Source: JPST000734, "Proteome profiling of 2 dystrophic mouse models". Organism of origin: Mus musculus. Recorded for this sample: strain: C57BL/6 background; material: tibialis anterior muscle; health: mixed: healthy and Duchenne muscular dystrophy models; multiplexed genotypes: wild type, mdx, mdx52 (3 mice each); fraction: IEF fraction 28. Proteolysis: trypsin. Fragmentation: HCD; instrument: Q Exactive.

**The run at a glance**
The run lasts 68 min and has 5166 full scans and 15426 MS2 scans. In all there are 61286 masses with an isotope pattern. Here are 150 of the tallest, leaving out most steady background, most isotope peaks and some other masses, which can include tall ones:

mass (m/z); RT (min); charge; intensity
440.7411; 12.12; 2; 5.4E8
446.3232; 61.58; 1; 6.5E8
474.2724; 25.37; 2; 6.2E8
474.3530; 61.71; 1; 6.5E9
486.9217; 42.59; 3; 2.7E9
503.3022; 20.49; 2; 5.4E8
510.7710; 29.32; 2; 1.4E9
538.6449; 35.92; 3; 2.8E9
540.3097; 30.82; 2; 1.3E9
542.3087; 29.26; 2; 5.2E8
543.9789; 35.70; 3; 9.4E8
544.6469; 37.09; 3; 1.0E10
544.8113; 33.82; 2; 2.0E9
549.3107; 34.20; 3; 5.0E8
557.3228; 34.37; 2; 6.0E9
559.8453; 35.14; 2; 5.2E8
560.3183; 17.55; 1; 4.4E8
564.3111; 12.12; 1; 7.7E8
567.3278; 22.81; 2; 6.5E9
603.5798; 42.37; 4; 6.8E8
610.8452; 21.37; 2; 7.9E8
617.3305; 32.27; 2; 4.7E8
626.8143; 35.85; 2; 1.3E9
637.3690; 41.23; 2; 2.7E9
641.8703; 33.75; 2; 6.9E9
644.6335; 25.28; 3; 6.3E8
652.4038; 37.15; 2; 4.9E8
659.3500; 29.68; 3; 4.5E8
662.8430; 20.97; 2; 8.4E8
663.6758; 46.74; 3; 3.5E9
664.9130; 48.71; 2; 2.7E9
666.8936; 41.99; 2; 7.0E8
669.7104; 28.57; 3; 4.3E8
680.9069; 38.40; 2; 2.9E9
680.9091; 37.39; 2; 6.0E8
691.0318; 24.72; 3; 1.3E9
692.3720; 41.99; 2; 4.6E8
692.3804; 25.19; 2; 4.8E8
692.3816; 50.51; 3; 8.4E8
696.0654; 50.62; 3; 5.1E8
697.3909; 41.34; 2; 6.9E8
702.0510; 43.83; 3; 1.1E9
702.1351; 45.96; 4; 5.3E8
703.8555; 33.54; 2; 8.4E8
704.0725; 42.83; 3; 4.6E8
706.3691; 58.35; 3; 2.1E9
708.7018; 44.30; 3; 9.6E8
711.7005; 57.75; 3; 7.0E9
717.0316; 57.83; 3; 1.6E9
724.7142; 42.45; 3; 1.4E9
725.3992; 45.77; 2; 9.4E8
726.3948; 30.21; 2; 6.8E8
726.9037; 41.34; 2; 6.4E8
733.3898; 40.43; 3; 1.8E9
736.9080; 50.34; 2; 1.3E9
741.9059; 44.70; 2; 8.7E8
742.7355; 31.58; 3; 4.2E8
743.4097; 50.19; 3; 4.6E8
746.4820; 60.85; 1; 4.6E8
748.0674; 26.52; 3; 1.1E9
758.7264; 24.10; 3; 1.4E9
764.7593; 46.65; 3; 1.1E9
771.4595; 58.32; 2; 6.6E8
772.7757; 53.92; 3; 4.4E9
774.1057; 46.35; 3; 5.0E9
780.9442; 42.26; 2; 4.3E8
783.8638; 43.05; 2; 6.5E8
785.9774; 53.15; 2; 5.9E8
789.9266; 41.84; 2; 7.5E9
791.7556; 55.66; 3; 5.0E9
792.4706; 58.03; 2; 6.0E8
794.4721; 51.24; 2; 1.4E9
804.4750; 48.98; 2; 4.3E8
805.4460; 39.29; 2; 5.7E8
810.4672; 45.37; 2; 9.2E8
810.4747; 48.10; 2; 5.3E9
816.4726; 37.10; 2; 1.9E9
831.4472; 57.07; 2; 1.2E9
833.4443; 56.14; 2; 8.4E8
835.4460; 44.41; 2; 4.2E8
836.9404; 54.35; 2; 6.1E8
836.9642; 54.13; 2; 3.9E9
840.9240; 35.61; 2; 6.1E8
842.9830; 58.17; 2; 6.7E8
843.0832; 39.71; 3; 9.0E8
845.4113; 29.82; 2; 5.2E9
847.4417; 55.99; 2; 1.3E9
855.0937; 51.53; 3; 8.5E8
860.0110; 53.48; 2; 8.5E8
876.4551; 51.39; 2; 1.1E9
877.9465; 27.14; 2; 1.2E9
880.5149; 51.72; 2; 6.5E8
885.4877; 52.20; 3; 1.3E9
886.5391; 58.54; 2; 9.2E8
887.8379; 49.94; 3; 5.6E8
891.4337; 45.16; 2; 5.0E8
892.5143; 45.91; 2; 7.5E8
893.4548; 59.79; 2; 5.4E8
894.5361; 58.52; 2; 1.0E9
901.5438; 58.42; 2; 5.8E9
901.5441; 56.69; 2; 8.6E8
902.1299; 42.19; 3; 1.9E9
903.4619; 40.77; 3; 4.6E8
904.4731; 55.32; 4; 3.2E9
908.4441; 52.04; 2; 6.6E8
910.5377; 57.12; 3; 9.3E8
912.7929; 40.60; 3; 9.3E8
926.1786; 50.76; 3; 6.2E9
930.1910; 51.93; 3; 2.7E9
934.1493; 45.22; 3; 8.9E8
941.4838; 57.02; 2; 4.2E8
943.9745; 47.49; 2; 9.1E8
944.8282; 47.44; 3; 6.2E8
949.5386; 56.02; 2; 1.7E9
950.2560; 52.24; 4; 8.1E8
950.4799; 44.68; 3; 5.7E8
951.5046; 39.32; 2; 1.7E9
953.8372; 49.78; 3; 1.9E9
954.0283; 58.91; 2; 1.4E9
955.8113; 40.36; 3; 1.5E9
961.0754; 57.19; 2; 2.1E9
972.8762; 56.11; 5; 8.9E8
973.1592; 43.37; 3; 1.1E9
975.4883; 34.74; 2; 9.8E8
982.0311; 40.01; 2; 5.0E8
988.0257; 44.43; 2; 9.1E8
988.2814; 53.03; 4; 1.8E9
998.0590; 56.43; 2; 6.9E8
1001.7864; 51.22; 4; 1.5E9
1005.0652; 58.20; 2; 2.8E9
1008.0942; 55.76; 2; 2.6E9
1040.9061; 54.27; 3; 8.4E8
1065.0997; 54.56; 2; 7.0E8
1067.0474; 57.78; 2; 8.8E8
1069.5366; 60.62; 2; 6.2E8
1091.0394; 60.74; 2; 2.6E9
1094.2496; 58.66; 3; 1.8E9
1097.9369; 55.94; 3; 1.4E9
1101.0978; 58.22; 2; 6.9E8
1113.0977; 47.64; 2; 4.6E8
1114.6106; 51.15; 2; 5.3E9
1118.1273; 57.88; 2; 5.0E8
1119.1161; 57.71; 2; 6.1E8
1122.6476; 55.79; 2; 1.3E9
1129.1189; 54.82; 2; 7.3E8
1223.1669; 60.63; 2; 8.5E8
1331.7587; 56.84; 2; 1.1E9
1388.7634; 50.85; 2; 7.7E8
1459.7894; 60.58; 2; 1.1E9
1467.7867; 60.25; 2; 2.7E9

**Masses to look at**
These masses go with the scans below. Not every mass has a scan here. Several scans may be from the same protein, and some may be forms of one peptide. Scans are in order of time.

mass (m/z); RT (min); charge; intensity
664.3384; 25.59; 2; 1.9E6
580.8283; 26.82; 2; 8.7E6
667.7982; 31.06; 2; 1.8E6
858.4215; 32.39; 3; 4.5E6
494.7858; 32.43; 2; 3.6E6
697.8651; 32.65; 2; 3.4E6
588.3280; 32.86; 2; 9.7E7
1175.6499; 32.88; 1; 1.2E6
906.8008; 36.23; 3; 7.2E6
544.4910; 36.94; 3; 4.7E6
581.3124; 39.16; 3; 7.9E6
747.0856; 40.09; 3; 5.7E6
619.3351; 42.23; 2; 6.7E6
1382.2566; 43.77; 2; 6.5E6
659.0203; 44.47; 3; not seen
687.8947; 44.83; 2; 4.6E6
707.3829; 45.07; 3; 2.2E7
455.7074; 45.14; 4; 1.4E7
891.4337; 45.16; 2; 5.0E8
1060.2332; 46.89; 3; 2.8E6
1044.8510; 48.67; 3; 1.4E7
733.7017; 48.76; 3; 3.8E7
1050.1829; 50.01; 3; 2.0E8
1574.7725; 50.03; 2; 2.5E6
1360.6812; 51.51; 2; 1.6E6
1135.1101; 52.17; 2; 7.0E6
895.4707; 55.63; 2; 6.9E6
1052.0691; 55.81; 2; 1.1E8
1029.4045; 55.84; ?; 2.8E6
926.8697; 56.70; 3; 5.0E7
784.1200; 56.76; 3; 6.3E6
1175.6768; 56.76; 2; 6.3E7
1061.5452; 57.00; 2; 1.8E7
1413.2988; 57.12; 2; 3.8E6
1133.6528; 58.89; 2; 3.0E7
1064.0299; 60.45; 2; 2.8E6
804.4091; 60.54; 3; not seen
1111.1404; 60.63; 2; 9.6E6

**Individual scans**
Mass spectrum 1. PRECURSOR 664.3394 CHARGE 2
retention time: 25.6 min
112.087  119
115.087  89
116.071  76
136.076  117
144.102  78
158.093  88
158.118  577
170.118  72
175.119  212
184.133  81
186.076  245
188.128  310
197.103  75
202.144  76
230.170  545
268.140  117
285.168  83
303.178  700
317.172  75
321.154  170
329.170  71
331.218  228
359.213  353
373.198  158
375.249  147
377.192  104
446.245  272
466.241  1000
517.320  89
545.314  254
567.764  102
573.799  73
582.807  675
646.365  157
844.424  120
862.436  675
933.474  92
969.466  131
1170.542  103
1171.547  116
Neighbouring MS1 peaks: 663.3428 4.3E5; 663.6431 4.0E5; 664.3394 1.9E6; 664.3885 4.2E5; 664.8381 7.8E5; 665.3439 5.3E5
Likeliest peptide: [TMT6plex]-ESVTTDAGRY
ID confidence: 99%
From: Titin (Ttn, A2ASS6)
Assignments: 466.241 y4; 969.466 y9; 359.213 b1; 446.245 b2; 545.314 b3; 646.365 b4; 862.436 b6; 933.474 b7; 573.799 b9^2+; 321.154 y2-NH3; 377.192 y3-H2O; 844.424 b6-H2O; 331.218 a1; 517.320 a3; 285.168 int(AGR); 112.087 imm R-NH3; 136.076 imm Y; 230.170 whole tag

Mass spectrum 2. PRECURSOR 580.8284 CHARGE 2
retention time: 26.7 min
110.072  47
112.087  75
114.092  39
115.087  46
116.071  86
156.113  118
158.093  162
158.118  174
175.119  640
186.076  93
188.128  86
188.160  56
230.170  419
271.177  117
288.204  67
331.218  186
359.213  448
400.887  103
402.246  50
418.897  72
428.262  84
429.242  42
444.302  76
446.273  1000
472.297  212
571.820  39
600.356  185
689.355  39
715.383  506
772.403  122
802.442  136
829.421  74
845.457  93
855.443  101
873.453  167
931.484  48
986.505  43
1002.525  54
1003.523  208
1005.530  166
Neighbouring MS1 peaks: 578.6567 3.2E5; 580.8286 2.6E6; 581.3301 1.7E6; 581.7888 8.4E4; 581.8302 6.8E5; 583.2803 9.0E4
Likeliest peptide: [TMT6plex]-EIQN[Deamidated]GTLR
ID confidence: 99%
From: Kinectin (Ktn1, Q61595)
Assignments: 175.119 y1; 288.204 y2; 446.273 y4; 689.355 y6; 802.442 y7; 359.213 b1; 472.297 b2; 600.356 b3; 715.383 b4; 772.403 b5; 873.453 b6; 158.093 y1-NH3; 271.177 y2-NH3; 428.262 y4-H2O; 429.242 y4-NH3; 855.443 b6-H2O; 331.218 a1; 444.302 a2; 845.457 a6; 571.820 p-H2O^2+; 112.087 imm R-NH3; 230.170 whole tag

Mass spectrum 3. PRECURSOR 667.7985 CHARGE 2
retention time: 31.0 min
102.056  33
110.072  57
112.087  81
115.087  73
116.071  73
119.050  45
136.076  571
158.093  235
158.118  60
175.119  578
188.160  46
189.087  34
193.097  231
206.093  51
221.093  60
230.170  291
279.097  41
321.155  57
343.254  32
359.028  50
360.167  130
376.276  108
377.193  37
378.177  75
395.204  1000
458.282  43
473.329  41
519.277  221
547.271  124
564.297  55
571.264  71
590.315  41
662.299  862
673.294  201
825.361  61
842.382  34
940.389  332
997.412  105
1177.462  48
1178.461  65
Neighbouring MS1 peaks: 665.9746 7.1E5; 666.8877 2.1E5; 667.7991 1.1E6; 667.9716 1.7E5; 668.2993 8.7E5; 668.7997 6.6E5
Likeliest peptide: [TMT6plex]-D[Dehydrated]GYDYDGYR
ID confidence: 85%
From: Serine/arginine-rich splicing factor 1 (Srsf1, Q6PDM2)
Assignments: 175.119 y1; 395.204 y3; 673.294 y5; 547.271 b3; 662.299 b4; 825.361 b5; 940.389 b6; 997.412 b7; 158.093 y1-NH3; 321.155 y2-NH3; 377.193 y3-H2O; 378.177 y3-NH3; 519.277 a3; 193.097 int(GY-CO); 221.093 int(GY); 279.097 int(YD); 112.087 imm R-NH3; 136.076 imm Y; 230.170 whole tag

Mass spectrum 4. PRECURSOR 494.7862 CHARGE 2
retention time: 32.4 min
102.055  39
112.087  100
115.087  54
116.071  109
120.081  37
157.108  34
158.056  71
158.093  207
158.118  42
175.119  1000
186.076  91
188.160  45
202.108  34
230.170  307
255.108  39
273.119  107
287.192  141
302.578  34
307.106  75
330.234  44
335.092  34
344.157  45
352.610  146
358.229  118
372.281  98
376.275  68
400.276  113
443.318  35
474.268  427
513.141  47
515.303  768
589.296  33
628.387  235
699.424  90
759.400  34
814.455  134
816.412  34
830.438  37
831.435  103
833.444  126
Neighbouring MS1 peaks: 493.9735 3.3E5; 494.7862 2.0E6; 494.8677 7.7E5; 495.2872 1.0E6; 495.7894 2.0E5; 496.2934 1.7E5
Likeliest peptide: [TMT6plex]-GIDLAN[Deamidated]R
ID confidence: 99%
From: Titin (Ttn, A2ASS6)
Assignments: 175.119 y1; 474.268 y4; 589.296 y5; 287.192 b1; 400.276 b2; 515.303 b3; 628.387 b4; 699.424 b5; 814.455 b6; 157.108 y1-H2O; 158.093 y1-NH3; 273.119 y2-NH3; 344.157 y3-NH3; 372.281 a2; 112.087 imm R-NH3; 230.170 whole tag

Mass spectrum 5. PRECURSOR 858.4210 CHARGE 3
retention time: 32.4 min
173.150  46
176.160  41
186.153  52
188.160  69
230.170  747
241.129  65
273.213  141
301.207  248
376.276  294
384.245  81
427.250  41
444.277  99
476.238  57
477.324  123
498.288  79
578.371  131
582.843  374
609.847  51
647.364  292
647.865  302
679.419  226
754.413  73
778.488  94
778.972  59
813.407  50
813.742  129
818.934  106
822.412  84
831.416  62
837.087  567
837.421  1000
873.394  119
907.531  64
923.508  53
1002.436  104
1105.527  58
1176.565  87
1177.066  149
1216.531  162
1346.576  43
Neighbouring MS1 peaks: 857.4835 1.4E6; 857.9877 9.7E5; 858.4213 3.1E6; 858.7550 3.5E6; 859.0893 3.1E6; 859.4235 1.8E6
Likeliest peptide: [TMT6plex]-AM[Oxidation]NYD[Dehydrated]DEVDETREVTTTK[TMT6plex]
ID confidence: 45%
Runners-up: [TMT6plex]-AM[Oxidation]NYDD[Dehydrated]EVDETREVTTTK[TMT6plex] (45%)
Positional isomers that this scan does not fully resolve.
From: Titin (Ttn, A2ASS6)
Assignments, assuming the first: 376.276 y1; 477.324 y2; 578.371 y3; 679.419 y4; 778.488 y5; 907.531 y6; 582.843 y8^2+; 647.364 y9^2+; 754.413 y11^2+; 818.934 y12^2+; 301.207 b1; 384.245 b2-CH4SO; 498.288 b3-CH4SO; 873.394 b6-CH4SO; 1002.436 b7-CH4SO; 1216.531 b9-CH4SO; 273.213 a1; 837.087 p-CH4SO^3+; 230.170 whole tag; 647.865 y9^2+ iso1; 837.421 p-CH4SO^3+ iso1

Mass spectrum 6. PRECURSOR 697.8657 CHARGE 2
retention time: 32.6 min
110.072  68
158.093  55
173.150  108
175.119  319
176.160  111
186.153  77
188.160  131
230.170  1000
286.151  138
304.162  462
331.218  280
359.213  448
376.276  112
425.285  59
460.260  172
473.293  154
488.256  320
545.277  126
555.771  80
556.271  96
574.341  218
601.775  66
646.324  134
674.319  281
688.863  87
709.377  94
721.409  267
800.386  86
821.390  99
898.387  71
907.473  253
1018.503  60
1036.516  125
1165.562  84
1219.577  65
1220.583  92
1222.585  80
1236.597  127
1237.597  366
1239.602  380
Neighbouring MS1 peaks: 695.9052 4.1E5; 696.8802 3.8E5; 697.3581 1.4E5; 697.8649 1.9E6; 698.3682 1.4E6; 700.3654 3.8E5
Likeliest peptide: [TMT6plex]-EEGEFTD[Dehydrated]K[TMT6plex]
ID confidence: 90%
From: Titin (Ttn, A2ASS6)
Assignments: 376.276 y1; 473.293 y2; 574.341 y3; 721.409 y4; 907.473 y6; 1036.516 y7; 359.213 b1; 488.256 b2; 545.277 b3; 674.319 b4; 821.390 b5; 1018.503 y7-H2O; 331.218 a1; 460.260 a2; 646.324 a4; 688.863 p-H2O^2+; 230.170 whole tag

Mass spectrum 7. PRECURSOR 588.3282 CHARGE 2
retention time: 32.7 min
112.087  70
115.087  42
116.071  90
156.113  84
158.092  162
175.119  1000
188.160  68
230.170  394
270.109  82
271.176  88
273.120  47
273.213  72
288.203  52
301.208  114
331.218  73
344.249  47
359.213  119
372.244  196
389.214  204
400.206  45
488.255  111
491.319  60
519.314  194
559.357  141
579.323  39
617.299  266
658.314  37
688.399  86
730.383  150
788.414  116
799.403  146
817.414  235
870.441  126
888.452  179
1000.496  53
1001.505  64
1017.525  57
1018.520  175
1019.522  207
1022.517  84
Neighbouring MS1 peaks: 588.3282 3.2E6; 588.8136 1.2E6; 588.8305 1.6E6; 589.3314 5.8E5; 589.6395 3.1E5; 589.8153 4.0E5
Likeliest peptide: [TMT6plex]-EEELSAIR
ID confidence: 90%
Runners-up: [TMT6plex]-EEELSALR (5%)
The sequence fits with Ile and with Leu.
From: Kinectin (Ktn1, Q61595) (or a close relative)
Assignments, assuming the first: 175.119 y1; 288.203 y2; 559.357 y5; 688.399 y6; 359.213 b1; 488.255 b2; 617.299 b3; 730.383 b4; 817.414 b5; 888.452 b6; 158.092 y1-NH3; 271.176 y2-NH3; 799.403 b5-H2O; 870.441 b6-H2O; 331.218 a1; 579.323 p-H2O^2+; 112.087 imm R-NH3; 230.170 whole tag

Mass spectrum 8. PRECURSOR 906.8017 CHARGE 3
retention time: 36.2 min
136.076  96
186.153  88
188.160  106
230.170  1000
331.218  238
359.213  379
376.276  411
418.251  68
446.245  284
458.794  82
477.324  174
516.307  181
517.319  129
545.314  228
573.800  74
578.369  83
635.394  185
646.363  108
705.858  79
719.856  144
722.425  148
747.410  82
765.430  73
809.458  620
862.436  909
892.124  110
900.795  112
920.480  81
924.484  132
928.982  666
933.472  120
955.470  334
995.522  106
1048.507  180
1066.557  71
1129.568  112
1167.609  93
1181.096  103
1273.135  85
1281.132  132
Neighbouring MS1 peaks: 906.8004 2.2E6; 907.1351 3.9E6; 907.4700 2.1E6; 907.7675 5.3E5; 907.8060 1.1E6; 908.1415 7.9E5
Compared with scan 1, this peptide measures about 1390.72 Da heavier. Recurring here: scan 1's b1, b2, b3, b4, b6, b7 and b9^2+.
Likeliest peptide: [TMT6plex]-ESVTTDAGRYEITAAN[Deamidated]SSGTTK[TMT6plex]
ID confidence: 99%
From: Titin (Ttn, A2ASS6)
Assignments: 376.276 y1; 477.324 y2; 578.369 y3; 635.394 y4; 722.425 y5; 809.458 y6; 924.484 y7; 995.522 y8; 1066.557 y9; 1167.609 y10; 928.982 y16^2+; 359.213 b1; 446.245 b2; 545.314 b3; 646.363 b4; 747.410 b5; 862.436 b6; 933.472 b7; 573.800 b9^2+; 719.856 b11^2+; 955.470 b16^2+; 1129.568 b9-NH3; 331.218 a1; 418.251 a2; 517.319 a3; 900.795 p-H2O^3+; 136.076 imm Y; 230.170 whole tag

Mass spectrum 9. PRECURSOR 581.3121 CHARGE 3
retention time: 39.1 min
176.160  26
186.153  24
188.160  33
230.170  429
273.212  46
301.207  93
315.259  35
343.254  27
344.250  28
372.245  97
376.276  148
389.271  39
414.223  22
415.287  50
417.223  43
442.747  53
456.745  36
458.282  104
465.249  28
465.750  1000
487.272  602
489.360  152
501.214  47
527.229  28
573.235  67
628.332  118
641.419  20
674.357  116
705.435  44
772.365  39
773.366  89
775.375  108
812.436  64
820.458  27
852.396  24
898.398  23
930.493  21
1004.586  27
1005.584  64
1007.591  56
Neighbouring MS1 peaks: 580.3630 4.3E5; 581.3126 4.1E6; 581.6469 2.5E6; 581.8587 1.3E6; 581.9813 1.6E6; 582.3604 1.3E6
Likeliest peptide: unknown

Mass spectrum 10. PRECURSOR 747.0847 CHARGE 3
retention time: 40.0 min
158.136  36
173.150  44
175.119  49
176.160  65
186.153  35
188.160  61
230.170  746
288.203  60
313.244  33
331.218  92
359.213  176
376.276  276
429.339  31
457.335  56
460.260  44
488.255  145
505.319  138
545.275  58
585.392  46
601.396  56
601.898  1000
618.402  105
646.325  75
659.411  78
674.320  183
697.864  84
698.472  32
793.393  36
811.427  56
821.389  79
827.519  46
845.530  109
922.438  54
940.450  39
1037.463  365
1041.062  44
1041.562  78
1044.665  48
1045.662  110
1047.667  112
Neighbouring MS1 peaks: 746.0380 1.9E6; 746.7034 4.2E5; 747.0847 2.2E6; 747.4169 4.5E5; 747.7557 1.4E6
Compared with scan 6, this peptide measures about 844.52 Da heavier. The peaks in common include scan 6's b1, b2, b3, b4, b5 and y1.
Likeliest peptide: [TMT6plex]-EEGEFTDK[TMT6plex]VQIEK[TMT6plex]
ID confidence: 99%
From: Titin (Ttn, A2ASS6)
Assignments: 376.276 y1; 505.319 y2; 618.402 y3; 845.530 y5; 601.898 y6^2+; 659.411 y7^2+; 359.213 b1; 488.255 b2; 545.275 b3; 674.320 b4; 821.389 b5; 922.438 b6; 1037.463 b7; 697.864 b8^2+; 811.427 b10^2+; 827.519 y5-H2O; 331.218 a1; 460.260 a2; 646.325 a4; 793.393 a5; 429.339 int(K[TMT6plex]V-CO); 457.335 int(K[TMT6plex]V); 585.392 int(K[TMT6plex]VQ); 698.472 int(K[TMT6plex]VQI); 230.170 whole tag

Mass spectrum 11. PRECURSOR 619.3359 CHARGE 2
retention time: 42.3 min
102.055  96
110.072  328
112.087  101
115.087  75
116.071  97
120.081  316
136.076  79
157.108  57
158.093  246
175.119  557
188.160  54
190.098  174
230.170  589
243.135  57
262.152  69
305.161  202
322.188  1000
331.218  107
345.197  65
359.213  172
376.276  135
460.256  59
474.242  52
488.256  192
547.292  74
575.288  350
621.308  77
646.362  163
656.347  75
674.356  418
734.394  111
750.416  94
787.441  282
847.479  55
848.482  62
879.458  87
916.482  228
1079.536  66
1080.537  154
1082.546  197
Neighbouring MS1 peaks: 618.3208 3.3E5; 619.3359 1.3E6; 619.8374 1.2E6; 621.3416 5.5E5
Likeliest peptide: [TMT6plex]-EQ[Deamidated]SVLEFR
ID confidence: 99%
From: Titin (Ttn, A2ASS6)
Assignments: 175.119 y1; 322.188 y2; 750.416 y6; 879.458 y7; 359.213 b1; 488.256 b2; 575.288 b3; 674.356 b4; 787.441 b5; 916.482 b6; 157.108 y1-H2O; 158.093 y1-NH3; 305.161 y2-NH3; 646.362 y5-NH3; 656.347 b4-H2O; 331.218 a1; 460.256 a2; 547.292 a3; 243.135 int(LE); 102.055 imm E; 112.087 imm R-NH3; 120.081 imm F; 230.170 whole tag

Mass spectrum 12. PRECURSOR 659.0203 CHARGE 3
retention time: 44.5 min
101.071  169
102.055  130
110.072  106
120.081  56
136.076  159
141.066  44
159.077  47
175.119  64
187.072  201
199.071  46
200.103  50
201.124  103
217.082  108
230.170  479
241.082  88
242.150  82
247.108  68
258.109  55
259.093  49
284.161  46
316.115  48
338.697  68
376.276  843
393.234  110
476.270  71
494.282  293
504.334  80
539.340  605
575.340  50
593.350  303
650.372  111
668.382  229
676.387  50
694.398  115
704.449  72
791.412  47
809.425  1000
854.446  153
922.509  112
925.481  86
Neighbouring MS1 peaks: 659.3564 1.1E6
Likeliest peptide: [TMT6plex]-YTVTDLQAGEEYK[TMT6plex]
ID confidence: 99%
From: Titin (Ttn, A2ASS6)
Assignments: 376.276 y1; 539.340 y2; 668.382 y3; 854.446 y5; 925.481 y6; 393.234 b1; 494.282 b2; 593.350 b3; 694.398 b4; 809.425 b5; 922.509 b6; 650.372 y3-H2O; 476.270 b2-H2O; 575.340 b3-H2O; 676.387 b4-H2O; 791.412 b5-H2O; 159.077 int(GE-CO); 187.072 int(GE); 199.071 int(TD-H2O); 200.103 int(QA); 201.124 int(TV); 217.082 int(TD); 241.082 int(EE-H2O); 242.150 int(LQ); 258.109 int(AGE); 259.093 int(EE); 316.115 int(GEE); 101.071 imm Q; 102.055 imm E; 136.076 imm Y; 230.170 whole tag

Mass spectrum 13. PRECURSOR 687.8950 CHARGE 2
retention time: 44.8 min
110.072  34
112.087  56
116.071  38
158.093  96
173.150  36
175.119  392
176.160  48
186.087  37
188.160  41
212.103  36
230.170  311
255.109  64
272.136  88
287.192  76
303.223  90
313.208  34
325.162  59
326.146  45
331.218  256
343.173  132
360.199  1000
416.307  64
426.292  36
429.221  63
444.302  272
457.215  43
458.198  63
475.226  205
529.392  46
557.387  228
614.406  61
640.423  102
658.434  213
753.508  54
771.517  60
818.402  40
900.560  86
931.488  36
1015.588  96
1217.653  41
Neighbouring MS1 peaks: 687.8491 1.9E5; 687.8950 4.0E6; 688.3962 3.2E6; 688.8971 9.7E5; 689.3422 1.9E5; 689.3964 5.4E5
Likeliest peptide: [TMT6plex]-TLLTIEN[Deamidated]ANR
ID confidence: 99%
From: Titin (Ttn, A2ASS6)
Assignments: 175.119 y1; 360.199 y3; 475.226 y4; 818.402 y7; 931.488 y8; 331.218 b1; 444.302 b2; 557.387 b3; 658.434 b4; 771.517 b5; 900.560 b6; 1015.588 b7; 158.093 y1-NH3; 272.136 y2-NH3; 343.173 y3-NH3; 457.215 y4-H2O; 458.198 y4-NH3; 426.292 b2-H2O; 640.423 b4-H2O; 753.508 b5-H2O; 303.223 a1; 416.307 a2; 529.392 a3; 186.087 int(AN); 112.087 imm R-NH3; 230.170 whole tag

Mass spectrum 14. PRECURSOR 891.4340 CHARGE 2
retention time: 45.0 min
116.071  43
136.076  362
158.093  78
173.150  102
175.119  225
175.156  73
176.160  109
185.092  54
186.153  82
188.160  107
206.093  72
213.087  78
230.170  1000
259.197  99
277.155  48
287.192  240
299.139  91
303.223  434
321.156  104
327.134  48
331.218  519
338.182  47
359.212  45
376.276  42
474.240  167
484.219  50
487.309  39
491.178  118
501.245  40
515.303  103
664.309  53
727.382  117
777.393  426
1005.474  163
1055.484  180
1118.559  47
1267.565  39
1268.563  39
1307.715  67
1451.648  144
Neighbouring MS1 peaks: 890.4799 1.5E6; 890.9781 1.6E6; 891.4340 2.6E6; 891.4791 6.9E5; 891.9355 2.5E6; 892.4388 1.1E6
Likeliest peptide: [TMT6plex]-TPSPDYDLYYYR
ID confidence: 99%
From: Titin (Ttn, A2ASS6)
Assignments: 175.119 y1; 338.182 y2; 501.245 y3; 664.309 y4; 777.393 y5; 1055.484 y7; 1267.565 y9; 1451.648 y11; 331.218 b1; 515.303 b3; 727.382 b5; 1005.474 b7; 1118.559 b8; 158.093 y1-NH3; 321.156 y2-NH3; 484.219 y3-NH3; 303.223 a1; 487.309 a3; 185.092 int(PS); 213.087 int(PD); 277.155 int(LY); 299.139 int(YY-CO); 327.134 int(YY); 491.178 int(PDYD); 136.076 imm Y; 230.170 whole tag; 1268.563 y9 iso1

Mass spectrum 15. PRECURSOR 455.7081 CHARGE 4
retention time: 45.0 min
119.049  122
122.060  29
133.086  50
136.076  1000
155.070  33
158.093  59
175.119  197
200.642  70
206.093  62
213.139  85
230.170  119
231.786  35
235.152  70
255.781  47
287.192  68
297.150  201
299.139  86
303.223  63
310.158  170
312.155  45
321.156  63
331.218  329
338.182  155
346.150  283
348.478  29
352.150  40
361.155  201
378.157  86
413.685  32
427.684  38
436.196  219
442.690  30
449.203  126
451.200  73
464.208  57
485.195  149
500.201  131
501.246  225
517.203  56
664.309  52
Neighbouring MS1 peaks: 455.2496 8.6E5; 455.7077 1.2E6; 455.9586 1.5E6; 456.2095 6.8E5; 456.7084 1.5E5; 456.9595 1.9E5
Likeliest peptide: [TMT6plex]-TPSPDYDLYYYR and a calcium ion in place of two protons (+37.947 Da), position not fixed by the fragments
ID confidence: 40%
From: Titin (Ttn, A2ASS6), if the peptide is right
Assignments: 175.119 y1; 338.182 y2; 501.246 y3; 664.309 y4; 331.218 b1; 158.093 y1-NH3; 321.156 y2-NH3; 303.223 a1; 451.200 p-H2O^4+; 136.076 imm Y; 230.170 whole tag

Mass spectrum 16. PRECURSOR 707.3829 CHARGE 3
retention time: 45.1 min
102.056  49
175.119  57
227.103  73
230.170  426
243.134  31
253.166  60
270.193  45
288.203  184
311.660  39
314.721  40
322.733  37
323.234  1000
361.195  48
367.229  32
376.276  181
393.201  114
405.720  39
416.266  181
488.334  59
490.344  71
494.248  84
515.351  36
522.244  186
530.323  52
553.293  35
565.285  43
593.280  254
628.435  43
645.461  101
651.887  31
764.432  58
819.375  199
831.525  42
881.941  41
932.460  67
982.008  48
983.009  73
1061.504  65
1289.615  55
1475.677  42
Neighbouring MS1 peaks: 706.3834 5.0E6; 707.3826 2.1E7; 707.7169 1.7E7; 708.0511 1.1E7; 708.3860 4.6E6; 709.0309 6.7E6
Likeliest peptide: [TMT6plex]-M[Dioxidation]EAPEIELDADLRK[TMT6plex]
ID confidence: 90%
From: Titin (Ttn, A2ASS6)
Assignments: 376.276 y1; 645.461 y3; 323.234 y3^2+; 831.525 y5; 416.266 y5^2+; 530.323 y7^2+; 764.432 y11^2+; 393.201 b1; 522.244 b2; 593.280 b3; 819.375 b5; 932.460 b6; 1061.504 b7; 1289.615 b9; 1475.677 b11; 515.351 y2-NH3; 628.435 y3-NH3; 314.721 y3-NH3^2+; 494.248 a2; 565.285 a3; 227.103 int(PE); 243.134 int(EI); 270.193 int(LR); 102.056 imm E; 230.170 whole tag

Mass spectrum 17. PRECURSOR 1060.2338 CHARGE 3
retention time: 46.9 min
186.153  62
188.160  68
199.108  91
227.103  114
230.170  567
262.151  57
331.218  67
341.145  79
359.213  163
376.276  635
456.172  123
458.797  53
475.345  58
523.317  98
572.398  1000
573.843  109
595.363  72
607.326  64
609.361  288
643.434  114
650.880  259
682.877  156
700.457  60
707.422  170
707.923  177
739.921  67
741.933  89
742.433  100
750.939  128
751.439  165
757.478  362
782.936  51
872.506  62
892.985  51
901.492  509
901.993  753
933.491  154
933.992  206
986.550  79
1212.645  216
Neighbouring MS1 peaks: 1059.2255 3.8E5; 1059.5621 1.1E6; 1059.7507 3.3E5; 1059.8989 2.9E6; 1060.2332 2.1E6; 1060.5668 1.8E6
Likeliest peptide: [TMT6plex]-EVTK[TMT6plex]ETAM[Oxidation]LSWDVPENDGGAPVK[TMT6plex] isolated at M+2
ID confidence: 99%
From: Titin (Ttn, A2ASS6)
Assignments: 376.276 y1; 475.345 y2; 572.398 y3; 643.434 y4; 700.457 y5; 757.478 y6; 872.506 y7; 986.550 y8; 1212.645 y10; 359.213 b1; 458.797 b4^2+; 523.317 b5^2+; 573.843 b6^2+; 609.361 b7^2+; 682.877 b8^2+; 782.936 b10^2+; 933.491 b12^2+; 331.218 a1; 199.108 int(PE-CO); 227.103 int(PE); 341.145 int(PEN); 456.172 int(PEND); 230.170 whole tag; 933.992 b12^2+ iso1

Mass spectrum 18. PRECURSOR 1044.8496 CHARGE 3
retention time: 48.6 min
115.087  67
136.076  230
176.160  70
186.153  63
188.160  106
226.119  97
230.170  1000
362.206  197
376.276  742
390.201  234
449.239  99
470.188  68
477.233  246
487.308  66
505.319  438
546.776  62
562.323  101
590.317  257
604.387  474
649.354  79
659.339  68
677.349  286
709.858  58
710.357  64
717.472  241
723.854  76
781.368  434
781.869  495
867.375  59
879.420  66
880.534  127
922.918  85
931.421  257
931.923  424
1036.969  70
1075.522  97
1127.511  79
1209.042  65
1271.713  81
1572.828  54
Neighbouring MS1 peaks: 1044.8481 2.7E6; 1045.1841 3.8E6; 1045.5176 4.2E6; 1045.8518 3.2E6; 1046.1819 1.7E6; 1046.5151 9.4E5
Likeliest peptide: [TMT6plex]-C[Carbamidomethyl]SLSW[Oxidation]GRPQEDGGADIDYYIVEK[TMT6plex]
ID confidence: 90%
From: Titin (Ttn, A2ASS6)
Assignments: 376.276 y1; 505.319 y2; 604.387 y3; 717.472 y4; 880.534 y5; 1271.713 y8; 390.201 b1; 477.233 b2; 590.317 b3; 677.349 b4; 879.420 b5; 546.776 b7^2+; 659.339 b9^2+; 723.854 b10^2+; 781.368 b11^2+; 931.421 b15^2+; 487.308 y2-H2O; 1075.522 b7-NH3; 1036.969 b17-NH3^2+; 362.206 a1; 449.239 a2; 562.323 a3; 649.354 a4; 226.119 int(PQ); 470.188 int(PQED); 136.076 imm Y; 230.170 whole tag; 781.869 b11^2+ iso1; 931.923 b15^2+ iso1

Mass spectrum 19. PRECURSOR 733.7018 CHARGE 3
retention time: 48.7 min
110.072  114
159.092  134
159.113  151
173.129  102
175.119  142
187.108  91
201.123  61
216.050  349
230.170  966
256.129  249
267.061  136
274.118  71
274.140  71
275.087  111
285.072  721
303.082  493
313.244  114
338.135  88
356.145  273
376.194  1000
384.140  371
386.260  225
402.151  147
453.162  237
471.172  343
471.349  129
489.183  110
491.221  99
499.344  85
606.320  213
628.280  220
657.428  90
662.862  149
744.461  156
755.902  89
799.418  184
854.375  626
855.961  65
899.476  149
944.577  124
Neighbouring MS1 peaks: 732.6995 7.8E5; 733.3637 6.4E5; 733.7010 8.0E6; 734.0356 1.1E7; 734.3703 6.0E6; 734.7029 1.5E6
Likeliest peptide: [TMT6plex]-DSVSLSWLK[Succinyl]PEHDGGSR
ID confidence: 40%
From: Titin (Ttn, A2ASS6), if the peptide is right
Assignments: 175.119 y1; 376.194 y4; 491.221 y5; 628.280 y6; 854.375 y8; 256.129 int(SVS-H2O); 274.140 int(SVS); 110.072 imm H; 159.092 imm W; 230.170 whole tag

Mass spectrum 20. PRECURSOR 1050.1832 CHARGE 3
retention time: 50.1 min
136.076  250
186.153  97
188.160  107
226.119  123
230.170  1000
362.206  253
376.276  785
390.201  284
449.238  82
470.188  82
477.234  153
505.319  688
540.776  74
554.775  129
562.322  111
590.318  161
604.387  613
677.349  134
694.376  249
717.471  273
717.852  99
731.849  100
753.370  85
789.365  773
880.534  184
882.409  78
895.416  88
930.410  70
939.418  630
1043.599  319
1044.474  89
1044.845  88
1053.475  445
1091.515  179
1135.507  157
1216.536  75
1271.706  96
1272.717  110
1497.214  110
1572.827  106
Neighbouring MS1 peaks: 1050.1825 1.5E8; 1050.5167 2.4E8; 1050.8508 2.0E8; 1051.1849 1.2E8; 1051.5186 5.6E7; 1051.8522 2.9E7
Relative to scan 18, this peptide measures about 16.00 Da heavier. The peaks in common include scan 18's b3, b4, y1, y2, y3, y4, y5 and y8. Moved by the same mass, divided by the ion's charge: scan 18's b5 to 895.416, b7^2+ to 554.775, b10^2+ to 731.849, b11^2+ to 789.365, b15^2+ to 939.418.
Likeliest peptide: [TMT6plex]-C[Carbamidomethyl]SLSW[Dioxidation]GRPQEDGGADIDYYIVEK[TMT6plex]
ID confidence: 90%
From: Titin (Ttn, A2ASS6)
Assignments: 376.276 y1; 505.319 y2; 604.387 y3; 717.471 y4; 880.534 y5; 1043.599 y6; 1271.706 y8; 390.201 b1; 477.234 b2; 590.318 b3; 677.349 b4; 895.416 b5; 554.775 b7^2+; 731.849 b10^2+; 789.365 b11^2+; 939.418 b15^2+; 1053.475 b17^2+; 1216.536 b19^2+; 1091.515 b7-NH3; 930.410 b15-H2O^2+; 1044.474 b17-H2O^2+; 362.206 a1; 449.238 a2; 562.322 a3; 226.119 int(PQ); 470.188 int(PQED); 136.076 imm Y; 230.170 whole tag; 1272.717 y8 iso1

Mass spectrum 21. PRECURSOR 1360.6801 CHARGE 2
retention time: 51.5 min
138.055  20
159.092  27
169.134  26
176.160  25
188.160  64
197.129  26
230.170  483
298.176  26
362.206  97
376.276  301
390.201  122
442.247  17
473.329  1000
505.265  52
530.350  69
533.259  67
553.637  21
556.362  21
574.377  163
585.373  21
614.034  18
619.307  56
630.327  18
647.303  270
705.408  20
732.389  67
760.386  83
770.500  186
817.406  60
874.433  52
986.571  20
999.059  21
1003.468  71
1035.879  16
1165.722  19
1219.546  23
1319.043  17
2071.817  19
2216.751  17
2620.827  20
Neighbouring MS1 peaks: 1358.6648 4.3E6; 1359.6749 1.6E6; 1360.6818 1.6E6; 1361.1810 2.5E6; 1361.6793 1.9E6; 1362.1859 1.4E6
Likeliest peptide: [TMT6plex]-C[Carbamidomethyl]E[Methyl]NLGGESEWSEISEPVTPK[TMT6plex]
ID confidence: 90%
From: Titin (Ttn, A2ASS6)
Assignments: 376.276 y1; 473.329 y2; 574.377 y3; 770.500 y5; 986.571 y7; 390.201 b1; 533.259 b2; 647.303 b3; 760.386 b4; 817.406 b5; 874.433 b6; 1003.468 b7; 1219.546 b9; 556.362 y3-H2O; 362.206 a1; 505.265 a2; 619.307 a3; 732.389 a4; 169.134 int(PV-CO); 197.129 int(PV); 298.176 int(PVT); 159.092 imm W; 230.170 whole tag

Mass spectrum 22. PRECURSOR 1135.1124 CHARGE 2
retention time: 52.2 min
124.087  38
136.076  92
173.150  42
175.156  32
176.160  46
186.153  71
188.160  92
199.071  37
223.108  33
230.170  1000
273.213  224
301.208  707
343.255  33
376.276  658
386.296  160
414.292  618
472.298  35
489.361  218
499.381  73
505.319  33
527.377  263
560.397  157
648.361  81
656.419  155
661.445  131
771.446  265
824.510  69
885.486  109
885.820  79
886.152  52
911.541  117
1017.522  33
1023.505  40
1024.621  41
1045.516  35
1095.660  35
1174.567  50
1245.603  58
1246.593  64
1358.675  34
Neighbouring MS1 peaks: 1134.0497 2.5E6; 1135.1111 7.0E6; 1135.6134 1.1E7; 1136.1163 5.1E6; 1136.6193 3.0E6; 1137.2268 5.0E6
Likeliest peptide: [TMT6plex]-ALIEDNC[Carbamidomethyl]EALSYTAIK[TMT6plex]
ID confidence: 99%
From: Titin (Ttn, A2ASS6)
Assignments: 376.276 y1; 489.361 y2; 560.397 y3; 661.445 y4; 824.510 y5; 911.541 y6; 1024.621 y7; 1095.660 y8; 301.208 b1; 414.292 b2; 527.377 b3; 656.419 b4; 771.446 b5; 885.486 b6; 1045.516 b7; 1174.567 b8; 1245.603 b9; 1358.675 b10; 273.213 a1; 386.296 a2; 499.381 a3; 1017.522 a7; 136.076 imm Y; 230.170 whole tag

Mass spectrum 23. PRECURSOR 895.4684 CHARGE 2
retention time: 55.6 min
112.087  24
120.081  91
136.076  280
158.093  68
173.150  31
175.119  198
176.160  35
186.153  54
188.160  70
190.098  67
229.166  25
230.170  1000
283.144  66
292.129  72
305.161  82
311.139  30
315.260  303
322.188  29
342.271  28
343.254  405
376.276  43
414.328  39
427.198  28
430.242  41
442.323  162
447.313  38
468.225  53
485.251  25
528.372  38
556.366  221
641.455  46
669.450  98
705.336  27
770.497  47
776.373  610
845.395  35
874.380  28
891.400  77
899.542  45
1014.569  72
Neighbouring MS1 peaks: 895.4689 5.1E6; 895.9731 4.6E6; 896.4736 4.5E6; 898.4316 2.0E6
Likeliest peptide: [TMT6plex]-IVNLTEN[Deamidated]AGYYFR
ID confidence: 99%
From: Titin (Ttn, A2ASS6)
Assignments: 175.119 y1; 322.188 y2; 485.251 y3; 705.336 y5; 776.373 y6; 891.400 y7; 343.254 b1; 442.323 b2; 556.366 b3; 669.450 b4; 770.497 b5; 899.542 b6; 1014.569 b7; 158.093 y1-NH3; 305.161 y2-NH3; 468.225 y3-NH3; 874.380 y7-NH3; 315.260 a1; 414.328 a2; 528.372 a3; 641.455 a4; 283.144 int(YF-CO); 292.129 int(AGY); 311.139 int(YF); 112.087 imm R-NH3; 120.081 imm F; 136.076 imm Y; 230.170 whole tag

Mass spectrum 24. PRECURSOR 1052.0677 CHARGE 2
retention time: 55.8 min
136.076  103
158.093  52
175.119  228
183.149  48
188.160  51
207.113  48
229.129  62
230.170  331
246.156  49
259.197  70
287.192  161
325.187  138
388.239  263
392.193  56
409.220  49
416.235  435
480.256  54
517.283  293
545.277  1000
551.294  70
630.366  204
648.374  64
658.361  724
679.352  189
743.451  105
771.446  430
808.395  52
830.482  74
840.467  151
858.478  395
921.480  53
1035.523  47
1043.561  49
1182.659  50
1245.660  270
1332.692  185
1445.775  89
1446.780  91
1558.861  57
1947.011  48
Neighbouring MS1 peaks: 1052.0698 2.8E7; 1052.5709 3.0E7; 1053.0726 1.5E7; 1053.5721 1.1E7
Likeliest peptide: [TMT6plex]-GEELLSPLNLEQAAYAR
ID confidence: 99%
From: Unconventional myosin-Ic (Myo1c, Q9WTI7)
Assignments: 175.119 y1; 246.156 y2; 409.220 y3; 480.256 y4; 551.294 y5; 679.352 y6; 808.395 y7; 921.480 y8; 1035.523 y9; 1245.660 y11; 1332.692 y12; 1445.775 y13; 1558.861 y14; 287.192 b1; 416.235 b2; 545.277 b3; 658.361 b4; 771.446 b5; 858.478 b6; 1182.659 b9; 158.093 y1-NH3; 229.129 y2-NH3; 392.193 y3-NH3; 840.467 b6-H2O; 259.197 a1; 388.239 a2; 517.283 a3; 630.366 a4; 743.451 a5; 830.482 a6; 1043.561 p-NH3^2+; 325.187 int(PLN); 136.076 imm Y; 230.170 whole tag; 1446.780 y13 iso1

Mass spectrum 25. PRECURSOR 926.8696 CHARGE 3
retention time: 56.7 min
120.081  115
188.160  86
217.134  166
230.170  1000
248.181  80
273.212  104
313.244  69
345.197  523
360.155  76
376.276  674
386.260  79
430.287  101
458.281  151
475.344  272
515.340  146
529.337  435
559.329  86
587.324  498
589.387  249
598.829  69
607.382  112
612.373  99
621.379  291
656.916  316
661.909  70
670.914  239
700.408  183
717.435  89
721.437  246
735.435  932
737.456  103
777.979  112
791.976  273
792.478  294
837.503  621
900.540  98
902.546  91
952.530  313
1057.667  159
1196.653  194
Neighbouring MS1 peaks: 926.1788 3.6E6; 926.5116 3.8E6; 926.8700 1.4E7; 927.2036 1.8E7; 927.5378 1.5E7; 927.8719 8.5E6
Likeliest peptide: [TMT6plex]-DIEIK[TMT6plex]PSVELPFN[Deamidated]TFNVK[TMT6plex]
ID confidence: 99%
From: Titin (Ttn, A2ASS6)
Assignments: 376.276 y1; 475.344 y2; 589.387 y3; 837.503 y5; 952.530 y6; 1196.653 y8; 598.829 y8^2+; 345.197 b1; 458.281 b2; 587.324 b3; 700.408 b4; 1057.667 b5; 529.337 b5^2+; 621.379 b7^2+; 670.914 b8^2+; 735.435 b9^2+; 791.976 b10^2+; 612.373 b7-H2O^2+; 661.909 b8-H2O^2+; 430.287 a2; 559.329 a3; 360.155 int(PFN[Deamidated]); 120.081 imm F; 230.170 whole tag; 792.478 b10^2+ iso1

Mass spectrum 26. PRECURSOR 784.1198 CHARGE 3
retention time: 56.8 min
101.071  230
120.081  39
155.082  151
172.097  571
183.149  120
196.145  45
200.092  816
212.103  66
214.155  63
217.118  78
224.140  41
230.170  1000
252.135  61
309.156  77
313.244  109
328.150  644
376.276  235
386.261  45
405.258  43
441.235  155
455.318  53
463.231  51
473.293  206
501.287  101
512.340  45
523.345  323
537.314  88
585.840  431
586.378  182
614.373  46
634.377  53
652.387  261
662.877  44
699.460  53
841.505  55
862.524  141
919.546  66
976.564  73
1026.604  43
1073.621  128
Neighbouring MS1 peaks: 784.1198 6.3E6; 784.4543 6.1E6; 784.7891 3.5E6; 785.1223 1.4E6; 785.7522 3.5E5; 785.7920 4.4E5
Likeliest peptide: [TMT6plex]-VQILDK[Succinyl]PGPPGGPIEFK[TMT6plex]
ID confidence: 90%
From: Titin (Ttn, A2ASS6)
Assignments: 376.276 y1; 523.345 y2; 652.387 y3; 862.524 y5; 919.546 y6; 976.564 y7; 1073.621 y8; 537.314 y8^2+; 585.840 y9^2+; 662.877 y11^2+; 1026.604 b6; 634.377 y3-H2O; 212.103 int(PGG); 252.135 int(PGP); 309.156 int(GPPG); 463.231 int(PGPPGG); 101.071 imm Q; 120.081 imm F; 230.170 whole tag

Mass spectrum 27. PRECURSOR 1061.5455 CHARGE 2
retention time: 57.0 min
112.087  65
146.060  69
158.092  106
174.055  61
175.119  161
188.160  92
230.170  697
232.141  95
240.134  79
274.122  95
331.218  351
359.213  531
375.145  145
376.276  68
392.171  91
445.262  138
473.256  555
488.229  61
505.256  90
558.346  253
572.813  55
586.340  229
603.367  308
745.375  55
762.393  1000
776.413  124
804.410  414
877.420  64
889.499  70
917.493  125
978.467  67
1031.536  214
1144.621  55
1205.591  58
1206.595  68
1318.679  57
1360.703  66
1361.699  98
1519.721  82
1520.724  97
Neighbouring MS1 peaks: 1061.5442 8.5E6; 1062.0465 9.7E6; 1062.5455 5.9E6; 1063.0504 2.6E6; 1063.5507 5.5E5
Likeliest peptide: [TMT6plex]-ENLW[Dioxidation]LNLTDGSILC[Carbamidomethyl]GR
ID confidence: 90%
From: Ubiquitin carboxyl-terminal hydrolase 5 (Usp5, P56399)
Assignments: 175.119 y1; 232.141 y2; 392.171 y3; 505.256 y4; 762.393 y7; 877.420 y8; 978.467 y9; 1205.591 y11; 1318.679 y12; 359.213 b1; 473.256 b2; 586.340 b3; 804.410 b4; 917.493 b5; 1031.536 b6; 1144.621 b7; 1360.703 b9; 158.092 y1-NH3; 375.145 y3-NH3; 488.229 y4-NH3; 1519.721 y13-NH3; 331.218 a1; 445.262 a2; 558.346 a3; 776.413 a4; 889.499 a5; 274.122 int(LC[Carbamidomethyl]); 112.087 imm R-NH3; 230.170 whole tag; 1206.595 y11 iso1; 1361.699 b9 iso1; 1520.724 y13-NH3 iso1

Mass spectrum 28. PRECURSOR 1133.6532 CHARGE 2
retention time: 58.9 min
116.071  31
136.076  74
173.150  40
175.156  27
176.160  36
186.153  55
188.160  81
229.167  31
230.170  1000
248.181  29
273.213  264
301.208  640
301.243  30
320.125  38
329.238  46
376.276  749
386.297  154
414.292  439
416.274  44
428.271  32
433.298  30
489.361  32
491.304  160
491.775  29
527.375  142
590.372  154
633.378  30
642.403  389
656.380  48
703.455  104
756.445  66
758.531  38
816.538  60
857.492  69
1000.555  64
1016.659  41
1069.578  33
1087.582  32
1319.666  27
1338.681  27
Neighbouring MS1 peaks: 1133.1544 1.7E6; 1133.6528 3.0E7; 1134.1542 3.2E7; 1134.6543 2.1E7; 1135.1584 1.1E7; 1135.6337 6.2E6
Likeliest peptide: [TMT6plex]-AIIDNTE[Methyl]SYSLLIVDK[TMT6plex]
ID confidence: 90%
From: Titin (Ttn, A2ASS6)
Assignments: 376.276 y1; 491.304 y2; 590.372 y3; 703.455 y4; 816.538 y5; 1016.659 y7; 301.208 b1; 414.292 b2; 527.375 b3; 642.403 b4; 756.445 b5; 857.492 b6; 1000.555 b7; 1087.582 b8; 1069.578 b8-H2O; 1319.666 b10-H2O; 273.213 a1; 386.297 a2; 136.076 imm Y; 230.170 whole tag

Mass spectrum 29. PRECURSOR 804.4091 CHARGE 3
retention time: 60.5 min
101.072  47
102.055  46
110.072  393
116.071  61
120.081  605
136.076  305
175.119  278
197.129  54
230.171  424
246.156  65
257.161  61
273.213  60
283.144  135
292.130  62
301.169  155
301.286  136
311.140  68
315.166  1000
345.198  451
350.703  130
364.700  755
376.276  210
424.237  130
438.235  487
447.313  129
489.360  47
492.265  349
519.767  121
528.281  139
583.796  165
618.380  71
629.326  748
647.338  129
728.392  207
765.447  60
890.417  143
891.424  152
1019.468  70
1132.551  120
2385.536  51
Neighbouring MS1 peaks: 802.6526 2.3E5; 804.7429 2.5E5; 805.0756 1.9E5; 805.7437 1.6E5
Likeliest peptide: [TMT6plex]-N[Deamidated]FHVFYQLLEGGEEETLR
ID confidence: 99%
From: Unconventional myosin-Ic (Myo1c, Q9WTI7)
Assignments: 175.119 y1; 647.338 y5; 890.417 y8; 1019.468 y9; 1132.551 y10; 345.198 b1; 492.265 b2; 629.326 b3; 315.166 b3^2+; 728.392 b4; 364.700 b4^2+; 438.235 b5^2+; 519.767 b6^2+; 583.796 b7^2+; 283.144 int(FY-CO); 292.130 int(YQ); 311.140 int(FY); 101.072 imm Q; 102.055 imm E; 110.072 imm H; 120.081 imm F; 136.076 imm Y; 230.171 whole tag; 891.424 y8 iso1

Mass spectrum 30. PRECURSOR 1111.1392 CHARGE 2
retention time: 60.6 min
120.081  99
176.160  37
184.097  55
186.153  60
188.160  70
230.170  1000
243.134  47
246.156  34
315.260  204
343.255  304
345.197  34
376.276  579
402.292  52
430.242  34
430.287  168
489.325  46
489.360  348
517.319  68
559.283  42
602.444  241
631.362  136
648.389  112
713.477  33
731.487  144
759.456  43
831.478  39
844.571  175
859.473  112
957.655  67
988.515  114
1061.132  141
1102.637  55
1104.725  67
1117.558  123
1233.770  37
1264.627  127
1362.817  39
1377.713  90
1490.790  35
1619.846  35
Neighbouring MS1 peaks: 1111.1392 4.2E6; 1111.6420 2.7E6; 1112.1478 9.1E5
Likeliest peptide: [TMT6plex]-LSSNK[Succinyl]EEFILEILK[TMT6plex]
ID confidence: 90%
From: Titin (Ttn, A2ASS6)
Assignments: 376.276 y1; 489.360 y2; 602.444 y3; 731.487 y4; 844.571 y5; 957.655 y6; 1104.725 y7; 1233.770 y8; 1362.817 y9; 343.255 b1; 430.287 b2; 517.319 b3; 631.362 b4; 859.473 b5; 988.515 b6; 1117.558 b7; 559.283 b7^2+; 1264.627 b8; 1377.713 b9; 1490.790 b10; 1619.846 b11; 713.477 y4-H2O; 315.260 a1; 402.292 a2; 489.325 a3; 831.478 a5; 1102.637 p-NH3^2+; 243.134 int(LE); 120.081 imm F; 230.170 whole tag

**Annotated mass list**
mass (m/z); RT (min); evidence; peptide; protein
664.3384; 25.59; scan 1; [TMT6plex]-ESVTTDAGRY; Ttn
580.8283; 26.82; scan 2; [TMT6plex]-EIQN[Deamidated]GTLR; Ktn1
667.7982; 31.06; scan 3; [TMT6plex]-D[Dehydrated]GYDYDGYR; Srsf1
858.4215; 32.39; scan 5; [TMT6plex]-AM[Oxidation]NYD[Dehydrated]DEVDETREVTTTK[TMT6plex] (site uncertain); Ttn
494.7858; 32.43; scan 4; [TMT6plex]-GIDLAN[Deamidated]R; Ttn
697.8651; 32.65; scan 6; [TMT6plex]-EEGEFTD[Dehydrated]K[TMT6plex]; Ttn
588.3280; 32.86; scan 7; [TMT6plex]-EEELSAIR; Ktn1 (or a close relative)
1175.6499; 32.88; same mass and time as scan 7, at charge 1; [TMT6plex]-EEELSAIR; Ktn1 (or a close relative)
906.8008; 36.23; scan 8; [TMT6plex]-ESVTTDAGRYEITAAN[Deamidated]SSGTTK[TMT6plex]; Ttn
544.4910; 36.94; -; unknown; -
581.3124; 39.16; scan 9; unknown; -
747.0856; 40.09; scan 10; [TMT6plex]-EEGEFTDK[TMT6plex]VQIEK[TMT6plex]; Ttn
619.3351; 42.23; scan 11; [TMT6plex]-EQ[Deamidated]SVLEFR; Ttn
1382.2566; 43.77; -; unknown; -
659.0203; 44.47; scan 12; [TMT6plex]-YTVTDLQAGEEYK[TMT6plex]; Ttn
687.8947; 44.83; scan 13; [TMT6plex]-TLLTIEN[Deamidated]ANR; Ttn
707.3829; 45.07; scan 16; [TMT6plex]-M[Dioxidation]EAPEIELDADLRK[TMT6plex]; Ttn
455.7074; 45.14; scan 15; [TMT6plex]-TPSPDYDLYYYR and a calcium ion in place of two protons (+37.947 Da), position not fixed by the fragments (only a guess); Ttn, if the peptide is right
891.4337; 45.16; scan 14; [TMT6plex]-TPSPDYDLYYYR; Ttn
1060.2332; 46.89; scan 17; [TMT6plex]-EVTK[TMT6plex]ETAM[Oxidation]LSWDVPENDGGAPVK[TMT6plex] isolated at M+2; Ttn
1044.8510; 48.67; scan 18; [TMT6plex]-C[Carbamidomethyl]SLSW[Oxidation]GRPQEDGGADIDYYIVEK[TMT6plex]; Ttn
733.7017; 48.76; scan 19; [TMT6plex]-DSVSLSWLK[Succinyl]PEHDGGSR (only a guess); Ttn, if the peptide is right
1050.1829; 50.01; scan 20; [TMT6plex]-C[Carbamidomethyl]SLSW[Dioxidation]GRPQEDGGADIDYYIVEK[TMT6plex]; Ttn
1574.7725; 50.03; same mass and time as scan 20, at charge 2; [TMT6plex]-C[Carbamidomethyl]SLSW[Dioxidation]GRPQEDGGADIDYYIVEK[TMT6plex]; Ttn
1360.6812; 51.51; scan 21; [TMT6plex]-C[Carbamidomethyl]E[Methyl]NLGGESEWSEISEPVTPK[TMT6plex]; Ttn
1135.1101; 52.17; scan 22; [TMT6plex]-ALIEDNC[Carbamidomethyl]EALSYTAIK[TMT6plex]; Ttn
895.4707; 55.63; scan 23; [TMT6plex]-IVNLTEN[Deamidated]AGYYFR; Ttn
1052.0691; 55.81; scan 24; [TMT6plex]-GEELLSPLNLEQAAYAR; Myo1c
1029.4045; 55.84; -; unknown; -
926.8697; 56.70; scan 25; [TMT6plex]-DIEIK[TMT6plex]PSVELPFN[Deamidated]TFNVK[TMT6plex]; Ttn
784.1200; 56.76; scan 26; [TMT6plex]-VQILDK[Succinyl]PGPPGGPIEFK[TMT6plex]; Ttn
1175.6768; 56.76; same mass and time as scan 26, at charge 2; [TMT6plex]-VQILDK[Succinyl]PGPPGGPIEFK[TMT6plex]; Ttn
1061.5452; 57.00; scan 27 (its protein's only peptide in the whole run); [TMT6plex]-ENLW[Dioxidation]LNLTDGSILC[Carbamidomethyl]GR; Usp5 (rests on one peptide)
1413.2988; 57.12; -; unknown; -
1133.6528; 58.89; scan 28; [TMT6plex]-AIIDNTE[Methyl]SYSLLIVDK[TMT6plex]; Ttn
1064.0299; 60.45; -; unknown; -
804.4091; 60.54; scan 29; [TMT6plex]-N[Deamidated]FHVFYQLLEGGEEETLR; Myo1c
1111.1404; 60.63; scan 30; [TMT6plex]-LSSNK[Succinyl]EEFILEILK[TMT6plex]; Ttn

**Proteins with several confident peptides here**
- Scans 1, 4, 5, 6, 8, 10, 11, 12, 13, 14, 16, 17, 18, 20, 21, 22, 23, 25, 26, 28 and 30: 20 peptides of Titin (Ttn, A2ASS6). These scans cover residues 25850-25862, 26891-26904, 27179-27196, 27689-27711, 28029-28038, 28077-28099, 28327-28348, 28749-28765, 29316-29323, 29889-29904, 30102-30114, 31273-31295, 32574-32586, 32690-32709, 33010-33027, 33859-33870 and 34689-34702 of its 35213 residues. Scans 15 and 19 may belong here too.
- Scans 2 and 7: 2 peptides of Kinectin (Ktn1, Q61595). These scans cover residues 66-73 and 765-772 of its 1327 residues. 1 of the peptides could also come from a close relative.
- Scans 24 and 29: 2 peptides of Unconventional myosin-Ic (Myo1c, Q9WTI7). These scans cover residues 236-253 and 362-378 of its 1063 residues.